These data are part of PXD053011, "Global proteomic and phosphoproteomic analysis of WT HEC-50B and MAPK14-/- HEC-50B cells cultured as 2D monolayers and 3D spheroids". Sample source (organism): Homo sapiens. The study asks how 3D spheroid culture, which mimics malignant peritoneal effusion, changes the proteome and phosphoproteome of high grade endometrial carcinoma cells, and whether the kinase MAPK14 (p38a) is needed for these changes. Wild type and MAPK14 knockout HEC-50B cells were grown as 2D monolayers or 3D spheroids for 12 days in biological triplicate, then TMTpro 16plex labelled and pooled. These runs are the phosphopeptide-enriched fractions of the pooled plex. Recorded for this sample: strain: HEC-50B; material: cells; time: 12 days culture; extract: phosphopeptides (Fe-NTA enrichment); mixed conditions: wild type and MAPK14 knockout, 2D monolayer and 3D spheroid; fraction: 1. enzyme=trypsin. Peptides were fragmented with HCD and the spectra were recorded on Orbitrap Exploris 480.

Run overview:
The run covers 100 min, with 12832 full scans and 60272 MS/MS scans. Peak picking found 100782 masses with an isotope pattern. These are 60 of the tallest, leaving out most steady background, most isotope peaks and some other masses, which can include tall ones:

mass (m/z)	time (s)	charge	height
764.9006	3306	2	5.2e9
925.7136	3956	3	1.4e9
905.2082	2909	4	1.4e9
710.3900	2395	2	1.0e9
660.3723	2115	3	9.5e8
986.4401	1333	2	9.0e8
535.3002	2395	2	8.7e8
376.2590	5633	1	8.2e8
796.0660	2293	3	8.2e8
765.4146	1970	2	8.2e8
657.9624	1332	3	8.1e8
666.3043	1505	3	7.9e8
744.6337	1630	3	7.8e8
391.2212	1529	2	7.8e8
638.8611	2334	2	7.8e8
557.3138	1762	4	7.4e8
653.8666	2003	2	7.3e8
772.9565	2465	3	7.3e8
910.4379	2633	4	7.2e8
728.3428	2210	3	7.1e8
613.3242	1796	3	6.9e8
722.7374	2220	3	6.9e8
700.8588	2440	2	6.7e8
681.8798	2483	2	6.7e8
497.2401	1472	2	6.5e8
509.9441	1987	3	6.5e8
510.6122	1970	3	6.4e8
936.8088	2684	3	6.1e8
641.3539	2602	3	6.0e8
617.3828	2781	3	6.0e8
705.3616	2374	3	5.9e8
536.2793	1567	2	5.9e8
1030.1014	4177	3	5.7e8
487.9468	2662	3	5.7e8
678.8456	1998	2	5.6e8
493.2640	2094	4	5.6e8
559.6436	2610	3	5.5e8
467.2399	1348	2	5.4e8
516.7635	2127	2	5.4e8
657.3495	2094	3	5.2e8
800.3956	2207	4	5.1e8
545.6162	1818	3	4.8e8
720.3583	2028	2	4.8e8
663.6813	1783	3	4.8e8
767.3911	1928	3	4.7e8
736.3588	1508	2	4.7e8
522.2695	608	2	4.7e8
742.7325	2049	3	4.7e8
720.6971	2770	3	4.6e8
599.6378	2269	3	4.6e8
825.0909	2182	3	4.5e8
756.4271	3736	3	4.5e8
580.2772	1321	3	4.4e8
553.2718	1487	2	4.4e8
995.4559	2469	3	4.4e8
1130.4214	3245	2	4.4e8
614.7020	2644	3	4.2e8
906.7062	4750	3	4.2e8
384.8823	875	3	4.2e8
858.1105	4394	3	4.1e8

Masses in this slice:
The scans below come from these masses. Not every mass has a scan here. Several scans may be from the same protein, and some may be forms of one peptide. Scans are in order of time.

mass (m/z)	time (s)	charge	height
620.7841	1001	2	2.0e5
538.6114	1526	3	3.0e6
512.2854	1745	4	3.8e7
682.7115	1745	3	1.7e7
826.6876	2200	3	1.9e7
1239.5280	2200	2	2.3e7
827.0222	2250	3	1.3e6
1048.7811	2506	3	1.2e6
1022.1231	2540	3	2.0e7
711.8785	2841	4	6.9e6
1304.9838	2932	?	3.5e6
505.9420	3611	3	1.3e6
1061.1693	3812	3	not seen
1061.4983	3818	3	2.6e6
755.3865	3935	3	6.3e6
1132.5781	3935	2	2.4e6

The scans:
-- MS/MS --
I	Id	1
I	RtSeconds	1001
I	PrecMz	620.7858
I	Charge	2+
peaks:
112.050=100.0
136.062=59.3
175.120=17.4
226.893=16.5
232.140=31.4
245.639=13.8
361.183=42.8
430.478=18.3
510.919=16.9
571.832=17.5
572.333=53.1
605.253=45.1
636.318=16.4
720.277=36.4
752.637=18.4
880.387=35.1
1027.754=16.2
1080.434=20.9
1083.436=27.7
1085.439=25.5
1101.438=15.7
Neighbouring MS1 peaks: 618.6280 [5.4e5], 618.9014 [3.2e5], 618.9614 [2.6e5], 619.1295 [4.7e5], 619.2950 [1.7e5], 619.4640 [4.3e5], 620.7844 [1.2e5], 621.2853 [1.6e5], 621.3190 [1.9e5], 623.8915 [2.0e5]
Shortlist:
- (tmtpro)-TDDEDEGR: high, 99%
From: FERM, ARHGEF and pleckstrin domain-containing protein 1 (FARP1, Q9Y4F1)
Annotated peaks:
605.25 y5
361.18 y3
720.28 y6
880.39 b5
232.14 y2
175.12 y1
636.32 b3

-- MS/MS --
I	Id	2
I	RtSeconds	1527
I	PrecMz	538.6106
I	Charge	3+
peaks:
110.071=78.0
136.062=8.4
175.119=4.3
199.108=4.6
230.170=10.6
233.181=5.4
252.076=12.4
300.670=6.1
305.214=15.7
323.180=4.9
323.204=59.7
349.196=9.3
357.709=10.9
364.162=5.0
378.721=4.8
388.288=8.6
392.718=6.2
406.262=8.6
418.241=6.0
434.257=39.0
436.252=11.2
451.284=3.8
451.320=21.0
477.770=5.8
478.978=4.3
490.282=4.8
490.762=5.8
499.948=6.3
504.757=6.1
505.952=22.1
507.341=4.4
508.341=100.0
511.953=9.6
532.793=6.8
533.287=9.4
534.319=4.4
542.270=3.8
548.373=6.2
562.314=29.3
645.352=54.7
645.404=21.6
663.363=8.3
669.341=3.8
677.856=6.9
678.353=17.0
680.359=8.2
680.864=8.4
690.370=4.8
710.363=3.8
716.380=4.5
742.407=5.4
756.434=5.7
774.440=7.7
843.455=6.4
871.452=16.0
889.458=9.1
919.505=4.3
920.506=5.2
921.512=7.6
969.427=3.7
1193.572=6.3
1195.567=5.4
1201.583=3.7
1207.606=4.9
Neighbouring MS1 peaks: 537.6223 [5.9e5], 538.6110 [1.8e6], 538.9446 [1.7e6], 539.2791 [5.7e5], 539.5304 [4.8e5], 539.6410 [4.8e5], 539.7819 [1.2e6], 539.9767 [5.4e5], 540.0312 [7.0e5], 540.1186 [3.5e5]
Shortlist:
- (tmtpro)-EQT(ph)PEHGK(tmtpro): high, 99%
From: Ribosomal L1 domain-containing protein 1 (RSL1D1, O76021)
Annotated peaks:
508.34 y2
110.07 imm. H
323.20 y3++
645.35 b3-H3PO4
434.26 b1
562.31 b2
505.95 p-H3PO4+++
645.40 y3
451.32 y1
871.45 b5-H3PO4
305.21 whole tag
436.25 y5++
406.26 a1
774.44 y4
504.76 b6-H3PO4++
477.77 y6-H3PO4++
756.43 y4-H2O
742.41 b4-H3PO4
364.16 int. PEH
378.72 y4-H2O++
534.32 a2
969.43 b5

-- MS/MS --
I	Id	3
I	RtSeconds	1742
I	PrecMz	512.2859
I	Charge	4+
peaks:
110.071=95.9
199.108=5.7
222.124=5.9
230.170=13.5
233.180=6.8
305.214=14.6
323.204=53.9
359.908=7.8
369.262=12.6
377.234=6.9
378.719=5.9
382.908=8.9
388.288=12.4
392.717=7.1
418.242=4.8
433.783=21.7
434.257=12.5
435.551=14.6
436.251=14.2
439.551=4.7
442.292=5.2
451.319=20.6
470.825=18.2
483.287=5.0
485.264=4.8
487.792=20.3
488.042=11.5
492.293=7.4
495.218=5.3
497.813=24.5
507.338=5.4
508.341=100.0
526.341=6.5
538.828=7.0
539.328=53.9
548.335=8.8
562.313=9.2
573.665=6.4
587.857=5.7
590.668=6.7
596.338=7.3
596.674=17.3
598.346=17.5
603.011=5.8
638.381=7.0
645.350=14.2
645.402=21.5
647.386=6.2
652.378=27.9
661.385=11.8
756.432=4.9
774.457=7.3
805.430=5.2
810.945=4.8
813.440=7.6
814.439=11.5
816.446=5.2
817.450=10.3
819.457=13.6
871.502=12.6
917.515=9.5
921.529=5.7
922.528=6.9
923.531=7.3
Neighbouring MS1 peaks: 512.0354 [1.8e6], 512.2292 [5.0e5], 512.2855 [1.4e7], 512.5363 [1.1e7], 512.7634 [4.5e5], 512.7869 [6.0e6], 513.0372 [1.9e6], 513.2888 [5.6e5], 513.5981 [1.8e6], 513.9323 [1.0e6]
Against scan 2, this peptide measures about 432.30 Da heavier. Shared peaks include that scan's y1, y2, y3, y3++ and y5++.
Shortlist:
- (tmtpro)-K(tmtpro)EQT(ph)PEHGK(tmtpro): high, 99%
From: Ribosomal L1 domain-containing protein 1 (RSL1D1, O76021)
Annotated peaks:
508.34 y2
110.07 imm. H
539.33 b4-H3PO4++
323.20 y3++
652.38 b6-H3PO4++
497.81 b3++
433.78 b2++
645.40 y3
451.32 y1
487.79 p-H3PO4++++
305.21 whole tag
436.25 y5++
871.50 y5
369.26 b1++
488.04 p-H3PO4++++ 13C
378.72 y4-H2O++
587.86 b5-H3PO4++
756.43 y4-H2O

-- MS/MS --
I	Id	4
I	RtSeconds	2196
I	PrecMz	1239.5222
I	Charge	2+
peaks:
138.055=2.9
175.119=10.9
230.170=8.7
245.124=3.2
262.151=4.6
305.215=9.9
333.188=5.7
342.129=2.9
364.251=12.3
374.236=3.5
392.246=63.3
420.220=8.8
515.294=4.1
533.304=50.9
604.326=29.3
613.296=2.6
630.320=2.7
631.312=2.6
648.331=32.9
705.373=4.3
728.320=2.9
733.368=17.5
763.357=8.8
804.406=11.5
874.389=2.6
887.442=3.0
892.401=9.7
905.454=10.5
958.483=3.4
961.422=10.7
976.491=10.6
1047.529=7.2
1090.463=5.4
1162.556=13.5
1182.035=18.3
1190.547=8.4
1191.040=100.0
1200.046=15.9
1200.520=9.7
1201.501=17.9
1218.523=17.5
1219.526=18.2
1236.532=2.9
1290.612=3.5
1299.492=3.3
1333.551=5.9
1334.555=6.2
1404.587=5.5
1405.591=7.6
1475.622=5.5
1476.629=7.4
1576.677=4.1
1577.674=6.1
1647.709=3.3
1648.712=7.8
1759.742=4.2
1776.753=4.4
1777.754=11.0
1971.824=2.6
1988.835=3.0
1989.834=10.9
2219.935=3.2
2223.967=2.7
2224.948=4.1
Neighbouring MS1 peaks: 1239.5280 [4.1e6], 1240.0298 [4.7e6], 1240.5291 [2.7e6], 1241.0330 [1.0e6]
Shortlist:
- (tmtpro)-SPDEATAADQES(ph)EDDLSASR: high, 99%
From: FERM, ARHGEF and pleckstrin domain-containing protein 1 (FARP1, Q9Y4F1)
Annotated peaks:
392.25 b1
533.30 y5
648.33 y6
604.33 b3
1219.53 y11-H3PO4 13C
733.37 b4
1218.52 y11-H3PO4
1162.56 b9
364.25 a1
804.41 b5
175.12 y1
961.42 y9-H3PO4
976.49 b7
905.45 b6
305.22 whole tag
892.40 y8
763.36 y7
420.22 y4
1190.55 p-H3PO4++
1405.59 y13-H3PO4 13C
1476.63 y14-H3PO4 13C
1047.53 b8
1334.56 y12-H3PO4 13C
1577.67 y15-H3PO4 13C
1333.55 y12-H3PO4
333.19 y3
1404.59 y13-H3PO4
1475.62 y14-H3PO4
1090.46 y10-H3PO4
262.15 y2
1776.75 y17-H3PO4
705.37 a4
1576.68 y15-H3PO4
515.29 y5-H2O
1290.61 b10
958.48 b7-H2O
1647.71 y16-H3PO4
245.12 y2-NH3
1988.84 y19-H3PO4
887.44 b6-H2O
342.13 int. PDE
630.32 y6-H2O
874.39 y8-H2O

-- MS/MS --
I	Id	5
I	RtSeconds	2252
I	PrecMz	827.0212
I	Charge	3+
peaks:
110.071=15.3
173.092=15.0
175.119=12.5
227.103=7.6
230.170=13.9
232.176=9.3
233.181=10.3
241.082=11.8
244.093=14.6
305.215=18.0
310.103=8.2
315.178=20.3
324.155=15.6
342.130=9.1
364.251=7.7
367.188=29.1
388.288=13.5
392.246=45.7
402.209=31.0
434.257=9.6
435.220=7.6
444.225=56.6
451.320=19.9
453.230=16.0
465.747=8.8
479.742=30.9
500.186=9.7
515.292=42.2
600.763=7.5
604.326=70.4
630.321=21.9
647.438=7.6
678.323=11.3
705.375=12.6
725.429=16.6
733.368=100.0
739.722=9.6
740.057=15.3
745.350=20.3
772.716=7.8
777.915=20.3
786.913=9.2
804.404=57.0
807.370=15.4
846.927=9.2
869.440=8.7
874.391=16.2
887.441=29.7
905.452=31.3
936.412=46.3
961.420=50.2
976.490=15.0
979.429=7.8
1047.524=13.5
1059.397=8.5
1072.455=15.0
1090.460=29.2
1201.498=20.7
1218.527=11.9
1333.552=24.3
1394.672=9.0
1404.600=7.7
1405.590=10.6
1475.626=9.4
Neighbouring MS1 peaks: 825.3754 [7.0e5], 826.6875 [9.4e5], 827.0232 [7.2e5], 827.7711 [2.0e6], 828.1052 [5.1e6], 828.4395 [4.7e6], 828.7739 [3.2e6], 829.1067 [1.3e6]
Shortlist:
- (tmtpro)-SPDEATAADQESEDDLSAS(ph)R via the M+1 peak: fairly high, 90%
- (tmtpro)-SPDEATAADQESEDDLS(ph)ASR via the M+1 peak: very low, 10%
Positional isomers that this scan does not fully resolve.
From: FERM, ARHGEF and pleckstrin domain-containing protein 1 (FARP1, Q9Y4F1)
Annotated peaks for the first candidate:
733.37 b4
604.33 b3
804.40 b5
961.42 y9-H3PO4
392.25 b1
515.29 y5-H3PO4
905.45 b6
402.21 y4-H3PO4
887.44 b6-H2O
1090.46 y10-H3PO4
1333.55 y12-H3PO4
630.32 y6-H3PO4
315.18 y3-H3PO4
745.35 y7-H3PO4
305.22 whole tag
874.39 y8-H3PO4
976.49 b7
173.09 int. AT
244.09 int. DQ
1047.52 b8
705.38 a4
175.12 y1
1218.53 y11-H3PO4
500.19 y4
1475.63 y14-H3PO4
342.13 int. PDE
1059.40 y9
364.25 a1

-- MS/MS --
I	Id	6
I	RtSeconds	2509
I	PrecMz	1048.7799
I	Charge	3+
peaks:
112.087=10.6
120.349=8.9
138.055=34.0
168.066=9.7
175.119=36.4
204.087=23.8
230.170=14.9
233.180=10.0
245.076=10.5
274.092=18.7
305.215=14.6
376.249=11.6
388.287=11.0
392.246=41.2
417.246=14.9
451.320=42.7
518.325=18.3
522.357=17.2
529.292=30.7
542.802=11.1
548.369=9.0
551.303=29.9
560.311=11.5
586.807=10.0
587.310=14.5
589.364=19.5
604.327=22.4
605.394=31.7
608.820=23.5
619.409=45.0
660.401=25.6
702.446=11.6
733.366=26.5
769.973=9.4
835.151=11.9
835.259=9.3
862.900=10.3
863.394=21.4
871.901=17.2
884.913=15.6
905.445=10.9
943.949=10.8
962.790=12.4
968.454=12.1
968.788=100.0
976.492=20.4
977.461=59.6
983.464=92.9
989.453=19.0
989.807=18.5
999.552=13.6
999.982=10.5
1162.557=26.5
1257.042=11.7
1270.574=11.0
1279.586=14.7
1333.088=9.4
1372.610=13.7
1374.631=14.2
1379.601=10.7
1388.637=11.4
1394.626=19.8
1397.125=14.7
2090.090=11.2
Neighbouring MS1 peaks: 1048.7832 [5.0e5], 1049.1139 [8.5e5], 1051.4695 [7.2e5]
Compared with scan 4, the neutral mass is about 666.29 Da heavier. Recurring here: that scan's b1, b3, b4, b6, b7, b9 and y1.
Shortlist:
- (tmtpro)-SPDEATAADQES(ph)EDDLSASRTS(ph)LER: medium, 65%
- (tmtpro)-SPDEATAADQES(ph)EDDLSASRT(ph)SLER: very low, 15%
- (tmtpro)-SPDEATAADQES(ph)EDDLS(ph)ASRTSLER: very low, 5%
- (tmtpro)-SPDEATAADQES(ph)EDDLSAS(ph)RTSLER: very low, 5%
Positional isomers that this scan does not fully resolve.
From: FERM, ARHGEF and pleckstrin domain-containing protein 1 (FARP1, Q9Y4F1)
Annotated peaks for the first candidate:
392.25 b1
175.12 y1
551.30 y10-H3PO4++
1162.56 b9
733.37 b4
608.82 y11-H3PO4++
604.33 b3
976.49 b7
417.25 y3
305.22 whole tag
587.31 y5-H3PO4
905.45 b6
112.09 imm. R-NH3

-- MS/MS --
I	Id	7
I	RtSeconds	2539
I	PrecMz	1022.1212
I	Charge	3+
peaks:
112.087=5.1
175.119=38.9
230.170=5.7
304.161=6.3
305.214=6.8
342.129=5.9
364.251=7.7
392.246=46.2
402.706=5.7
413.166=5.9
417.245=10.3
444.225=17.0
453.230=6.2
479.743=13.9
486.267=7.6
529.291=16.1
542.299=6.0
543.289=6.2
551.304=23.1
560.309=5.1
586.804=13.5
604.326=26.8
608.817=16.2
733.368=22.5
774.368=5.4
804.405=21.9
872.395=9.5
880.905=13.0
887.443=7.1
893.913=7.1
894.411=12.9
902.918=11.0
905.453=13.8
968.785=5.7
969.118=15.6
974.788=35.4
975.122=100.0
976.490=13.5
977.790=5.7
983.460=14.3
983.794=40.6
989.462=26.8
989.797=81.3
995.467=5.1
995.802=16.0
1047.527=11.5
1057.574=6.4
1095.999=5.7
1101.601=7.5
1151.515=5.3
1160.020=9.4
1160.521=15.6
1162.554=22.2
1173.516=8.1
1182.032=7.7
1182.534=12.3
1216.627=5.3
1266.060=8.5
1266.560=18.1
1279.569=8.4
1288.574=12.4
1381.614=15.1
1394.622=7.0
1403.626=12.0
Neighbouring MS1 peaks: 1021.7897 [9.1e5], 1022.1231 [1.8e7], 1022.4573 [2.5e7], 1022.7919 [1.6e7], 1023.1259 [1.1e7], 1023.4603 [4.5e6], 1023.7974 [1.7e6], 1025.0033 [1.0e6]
Compared with scan 4, the neutral mass is about 586.31 Da heavier. Recurring here: scan 4's b3, b4, b5, b6, b7, b8, b9 and y1.
Shortlist:
- (tmtpro)-SPDEATAADQESEDDLSASRTS(ph)LER: medium, 70%
- (tmtpro)-SPDEATAADQESEDDLSAS(ph)RTSLER: very low, 15%
- (tmtpro)-SPDEATAADQESEDDLS(ph)ASRTSLER: very low, 10%
- (tmtpro)-SPDEATAADQESEDDLSASRT(ph)SLER: very low, 5%
Positional isomers that this scan does not fully resolve.
From: FERM, ARHGEF and pleckstrin domain-containing protein 1 (FARP1, Q9Y4F1)
Annotated peaks for the first candidate:
989.80 p-H3PO4+++ 13C
392.25 b1
175.12 y1
989.46 p-H3PO4+++
604.33 b3
551.30 y10-H3PO4++
733.37 b4
1162.55 b9
804.41 b5
608.82 y11-H3PO4++
905.45 b6
976.49 b7
1182.53 b20-NH3++ 13C
1047.53 b8
902.92 y16-H3PO4++
417.25 y3
364.25 a1
1182.03 b20-NH3++
486.27 y4-H3PO4
1101.60 y10-H3PO4
887.44 b6-H2O
305.21 whole tag
304.16 y2
413.17 int. PDEA
342.13 int. PDE
774.37 y14-H3PO4++
1216.63 y11-H3PO4
112.09 imm. R-NH3

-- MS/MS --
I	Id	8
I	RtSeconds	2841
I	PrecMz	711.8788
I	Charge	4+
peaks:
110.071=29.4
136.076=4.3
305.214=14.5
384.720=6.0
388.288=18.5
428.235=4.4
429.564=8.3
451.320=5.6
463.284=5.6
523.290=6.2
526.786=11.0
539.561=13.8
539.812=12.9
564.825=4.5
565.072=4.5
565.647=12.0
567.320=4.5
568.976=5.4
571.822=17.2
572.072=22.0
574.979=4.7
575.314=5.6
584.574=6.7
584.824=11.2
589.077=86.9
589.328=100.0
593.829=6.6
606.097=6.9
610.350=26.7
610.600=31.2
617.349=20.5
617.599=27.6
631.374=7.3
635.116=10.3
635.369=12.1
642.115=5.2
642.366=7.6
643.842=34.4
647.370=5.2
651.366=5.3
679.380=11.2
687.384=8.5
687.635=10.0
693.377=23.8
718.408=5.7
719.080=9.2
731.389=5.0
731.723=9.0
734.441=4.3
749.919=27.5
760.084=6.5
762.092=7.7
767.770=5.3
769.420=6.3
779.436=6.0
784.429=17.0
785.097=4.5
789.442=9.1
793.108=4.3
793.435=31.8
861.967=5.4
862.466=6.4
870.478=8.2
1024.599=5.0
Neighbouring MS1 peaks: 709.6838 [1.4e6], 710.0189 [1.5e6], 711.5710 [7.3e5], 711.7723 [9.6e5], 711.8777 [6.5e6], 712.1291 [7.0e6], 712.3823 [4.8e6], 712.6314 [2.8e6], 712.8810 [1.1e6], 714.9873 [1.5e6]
Shortlist:
- (tmtpro)-SATSSASRPHVLSHK(tmtpro)ESLVY(ph): low, 60%
- (tmtpro)-SATSSASRPHVLSHK(tmtpro)ES(ph)LVY: low, 40%
Positional isomers that this scan does not fully resolve.
From: FERM, ARHGEF and pleckstrin domain-containing protein 1 (FARP1, Q9Y4F1)
Annotated peaks for the first candidate:
643.84 b10++
793.44 b13++
110.07 imm. H
749.92 b12++
693.38 b11++
784.43 b13-H2O++
305.21 whole tag
526.79 b8++
687.64 p-H3PO4++++ 13C
719.08 b15+++
687.38 p-H3PO4++++
429.56 b10+++
762.09 b16+++
862.47 b14++ 13C
463.28 b2
575.31 b9++
861.97 b14++
651.37 b4
574.98 b14+++
136.08 imm. Y

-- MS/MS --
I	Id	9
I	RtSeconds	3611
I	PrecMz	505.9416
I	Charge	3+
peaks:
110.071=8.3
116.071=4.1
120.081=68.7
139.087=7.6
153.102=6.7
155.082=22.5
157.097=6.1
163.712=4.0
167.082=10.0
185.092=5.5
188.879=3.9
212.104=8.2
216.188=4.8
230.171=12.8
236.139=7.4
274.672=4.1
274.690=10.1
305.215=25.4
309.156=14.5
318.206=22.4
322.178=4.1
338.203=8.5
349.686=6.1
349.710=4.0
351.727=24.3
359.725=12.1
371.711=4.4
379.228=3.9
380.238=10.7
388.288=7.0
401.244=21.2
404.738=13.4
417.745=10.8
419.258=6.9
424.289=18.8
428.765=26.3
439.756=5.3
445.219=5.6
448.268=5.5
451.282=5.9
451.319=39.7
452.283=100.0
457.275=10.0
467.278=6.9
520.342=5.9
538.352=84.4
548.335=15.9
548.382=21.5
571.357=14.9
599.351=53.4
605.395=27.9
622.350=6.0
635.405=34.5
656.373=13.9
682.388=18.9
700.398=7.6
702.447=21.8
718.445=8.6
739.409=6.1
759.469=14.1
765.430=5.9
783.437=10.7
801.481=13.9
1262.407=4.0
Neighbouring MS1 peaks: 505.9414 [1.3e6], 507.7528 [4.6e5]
Shortlist:
- (tmtpro)-FFTT(ph)PSK(tmtpro): high, 99%
From: Ribosomal L1 domain-containing protein 1 (RSL1D1, O76021)
Annotated peaks:
452.28 b1
538.35 y2
120.08 imm. F
599.35 b2
451.32 y1
635.41 y3
305.22 whole tag
318.21 y3++
682.39 b3-H2O
424.29 a1
571.36 a2
359.73 y4-H3PO4++
783.44 b4-H3PO4
167.08 int. PS-H2O
718.45 y4-H3PO4
700.40 b3
157.10 int. PS-CO
520.34 y2-H2O
185.09 int. PS

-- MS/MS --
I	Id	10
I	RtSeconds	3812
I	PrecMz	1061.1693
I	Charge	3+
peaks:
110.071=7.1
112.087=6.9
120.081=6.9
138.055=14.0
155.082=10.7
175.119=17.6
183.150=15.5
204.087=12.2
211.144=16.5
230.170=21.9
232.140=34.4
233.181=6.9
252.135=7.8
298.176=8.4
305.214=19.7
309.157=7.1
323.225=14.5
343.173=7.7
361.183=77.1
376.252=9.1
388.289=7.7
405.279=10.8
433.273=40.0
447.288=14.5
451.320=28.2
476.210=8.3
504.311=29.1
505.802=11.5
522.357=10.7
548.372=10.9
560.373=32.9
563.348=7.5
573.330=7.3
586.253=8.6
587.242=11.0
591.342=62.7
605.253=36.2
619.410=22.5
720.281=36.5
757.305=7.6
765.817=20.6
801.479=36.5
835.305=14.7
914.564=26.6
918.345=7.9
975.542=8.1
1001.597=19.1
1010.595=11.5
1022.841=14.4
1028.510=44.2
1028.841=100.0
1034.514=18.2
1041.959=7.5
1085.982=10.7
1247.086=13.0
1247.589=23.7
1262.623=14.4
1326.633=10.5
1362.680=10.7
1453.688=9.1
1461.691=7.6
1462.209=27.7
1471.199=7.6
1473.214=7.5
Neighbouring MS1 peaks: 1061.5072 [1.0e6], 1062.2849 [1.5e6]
Against scan 1, the neutral mass is about 1940.93 Da heavier. The peaks in common include scan 1's y1, y2, y3, y5 and y6.
Shortlist:
- (tmtpro)-QASPLISPLLNDQAC(cam)PRT(ph)DDEDEGR: high, 99%
From: FERM, ARHGEF and pleckstrin domain-containing protein 1 (FARP1, Q9Y4F1)
Annotated peaks:
1028.84 p-H3PO4+++ 13C
361.18 y3
591.34 b3
1028.51 p-H3PO4+++
433.27 b1
801.48 b5
720.28 y6
605.25 y5
232.14 y2
504.31 b2
914.56 b6
1247.59 y22-H3PO4++ 13C
765.82 y13-H3PO4++
305.21 whole tag
1001.60 b7
175.12 y1
211.14 int. PL
183.15 int. PL-CO
835.31 y7
1247.09 y22-H3PO4++
587.24 y5-H2O
405.28 a1
586.25 y10-H3PO4++
298.18 int. SPL
476.21 y4
918.35 y8-H3PO4
343.17 y3-H2O
1041.96 y18-H3PO4++
563.35 a3
573.33 b3-H2O
112.09 imm. R-NH3

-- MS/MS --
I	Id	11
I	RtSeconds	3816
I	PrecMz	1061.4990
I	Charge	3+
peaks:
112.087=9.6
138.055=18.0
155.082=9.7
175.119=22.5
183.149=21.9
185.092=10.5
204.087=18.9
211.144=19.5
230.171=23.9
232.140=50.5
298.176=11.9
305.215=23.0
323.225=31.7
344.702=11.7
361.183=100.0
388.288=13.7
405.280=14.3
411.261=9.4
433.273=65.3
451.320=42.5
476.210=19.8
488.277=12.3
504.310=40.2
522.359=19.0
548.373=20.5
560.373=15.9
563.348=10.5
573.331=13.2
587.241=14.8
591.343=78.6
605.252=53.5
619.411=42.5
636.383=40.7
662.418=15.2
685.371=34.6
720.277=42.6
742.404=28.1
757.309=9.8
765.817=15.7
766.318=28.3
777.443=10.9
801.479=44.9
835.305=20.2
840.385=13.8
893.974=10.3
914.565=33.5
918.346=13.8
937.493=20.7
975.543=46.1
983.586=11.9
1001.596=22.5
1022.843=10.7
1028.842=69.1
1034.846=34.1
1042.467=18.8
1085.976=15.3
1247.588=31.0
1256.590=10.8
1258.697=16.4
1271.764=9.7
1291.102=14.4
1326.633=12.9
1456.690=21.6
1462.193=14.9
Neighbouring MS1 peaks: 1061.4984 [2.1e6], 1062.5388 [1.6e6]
Shortlist:
- (tmtpro)-QASPLISPLLNDQAC(cam)PRT(ph)DDEDEGR via the M+1 peak: fairly high, 90%
From: FERM, ARHGEF and pleckstrin domain-containing protein 1 (FARP1, Q9Y4F1)
Annotated peaks:
361.18 y3
591.34 b3
433.27 b1
605.25 y5
232.14 y2
801.48 b5
720.28 y6
504.31 b2
914.57 b6
766.32 y13-H3PO4++ 13C
305.22 whole tag
1001.60 b7
175.12 y1
183.15 int. PL-CO
835.31 y7
476.21 y4
211.14 int. PL
765.82 y13-H3PO4++
587.24 y5-H2O
405.28 a1
918.35 y8-H3PO4
573.33 b3-H2O
298.18 int. SPL
983.59 b7-H2O
563.35 a3
185.09 int. SP
112.09 imm. R-NH3
411.26 int. SPLI

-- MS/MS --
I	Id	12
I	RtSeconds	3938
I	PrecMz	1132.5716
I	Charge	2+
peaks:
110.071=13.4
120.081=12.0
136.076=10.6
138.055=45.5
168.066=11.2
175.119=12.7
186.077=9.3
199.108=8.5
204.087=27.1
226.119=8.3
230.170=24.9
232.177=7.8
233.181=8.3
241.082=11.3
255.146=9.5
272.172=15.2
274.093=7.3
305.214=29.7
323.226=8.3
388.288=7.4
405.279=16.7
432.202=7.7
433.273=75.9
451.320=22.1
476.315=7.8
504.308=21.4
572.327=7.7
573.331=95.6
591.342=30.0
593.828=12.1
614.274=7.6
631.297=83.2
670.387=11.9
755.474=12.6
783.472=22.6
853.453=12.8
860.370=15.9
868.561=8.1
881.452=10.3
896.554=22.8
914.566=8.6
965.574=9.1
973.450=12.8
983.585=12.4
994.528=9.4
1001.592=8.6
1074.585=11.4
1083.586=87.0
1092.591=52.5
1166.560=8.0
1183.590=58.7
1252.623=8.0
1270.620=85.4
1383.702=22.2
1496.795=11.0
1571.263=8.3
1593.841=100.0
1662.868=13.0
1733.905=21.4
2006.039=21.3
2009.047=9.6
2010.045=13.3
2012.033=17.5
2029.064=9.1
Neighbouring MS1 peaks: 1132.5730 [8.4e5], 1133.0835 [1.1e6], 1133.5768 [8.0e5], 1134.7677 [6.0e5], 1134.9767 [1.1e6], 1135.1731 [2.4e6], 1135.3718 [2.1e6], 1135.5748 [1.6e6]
Relative to scan 10, this peptide measures about 917.36 Da lighter. Shared peaks include scan 10's b1, b2 and y1.
Shortlist:
- (tmtpro)-QAS(ph)PLISPLLNDQAC(cam)PR: high, 99%
From: FERM, ARHGEF and pleckstrin domain-containing protein 1 (FARP1, Q9Y4F1)
Annotated peaks:
1593.84 y14
573.33 b3-H3PO4
1083.59 p-H3PO4++
1270.62 y11
631.30 y5
433.27 b1
1183.59 y10
305.21 whole tag
896.55 b6-H3PO4
783.47 b5-H3PO4
1383.70 y12
1733.91 y16-H3PO4
504.31 b2
405.28 a1
860.37 y7
272.17 y2
1662.87 y15-H3PO4
973.45 y8
853.45 a5
175.12 y1
983.59 b7-H3PO4
670.39 b4-H3PO4
1496.80 y13
881.45 b5
255.15 y2-NH3
994.53 b6
1166.56 y10-NH3
476.32 a2
432.20 y3
614.27 y5-NH3

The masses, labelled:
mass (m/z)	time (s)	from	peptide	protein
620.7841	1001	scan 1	(tmtpro)-TDDEDEGR	FARP1
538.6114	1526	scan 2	(tmtpro)-EQT(ph)PEHGK(tmtpro)	RSL1D1
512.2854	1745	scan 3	(tmtpro)-K(tmtpro)EQT(ph)PEHGK(tmtpro)	RSL1D1
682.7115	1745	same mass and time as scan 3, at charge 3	(tmtpro)-K(tmtpro)EQT(ph)PEHGK(tmtpro)	RSL1D1
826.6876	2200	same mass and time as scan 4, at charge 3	(tmtpro)-SPDEATAADQES(ph)EDDLSASR	FARP1
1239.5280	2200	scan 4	(tmtpro)-SPDEATAADQES(ph)EDDLSASR	FARP1
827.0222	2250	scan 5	(tmtpro)-SPDEATAADQESEDDLSAS(ph)R via the M+1 peak (site uncertain)	FARP1
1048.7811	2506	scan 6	(tmtpro)-SPDEATAADQES(ph)EDDLSASRTS(ph)LER (site uncertain)	FARP1
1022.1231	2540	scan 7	(tmtpro)-SPDEATAADQESEDDLSASRTS(ph)LER (site uncertain)	FARP1
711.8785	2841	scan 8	(tmtpro)-SATSSASRPHVLSHK(tmtpro)ESLVY(ph) (site uncertain)	FARP1
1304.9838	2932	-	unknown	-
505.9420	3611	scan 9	(tmtpro)-FFTT(ph)PSK(tmtpro)	RSL1D1
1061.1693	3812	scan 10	(tmtpro)-QASPLISPLLNDQAC(cam)PRT(ph)DDEDEGR	FARP1
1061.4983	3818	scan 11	(tmtpro)-QASPLISPLLNDQAC(cam)PRT(ph)DDEDEGR via the M+1 peak	FARP1
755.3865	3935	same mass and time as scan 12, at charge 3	(tmtpro)-QAS(ph)PLISPLLNDQAC(cam)PR	FARP1
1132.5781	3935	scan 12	(tmtpro)-QAS(ph)PLISPLLNDQAC(cam)PR	FARP1

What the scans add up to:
- Scans 1, 4, 5, 6, 7, 8, 10, 11 and 12: 6 peptides of FERM, ARHGEF and pleckstrin domain-containing protein 1 (FARP1, Q9Y4F1). These scans cover residues 508-532, 878-902 and 1026-1045 of its 1045 residues.
- Scans 2, 3 and 9: 3 peptides of Ribosomal L1 domain-containing protein 1 (RSL1D1, O76021). These scans cover residues 337-345 and 462-468 of its 490 residues.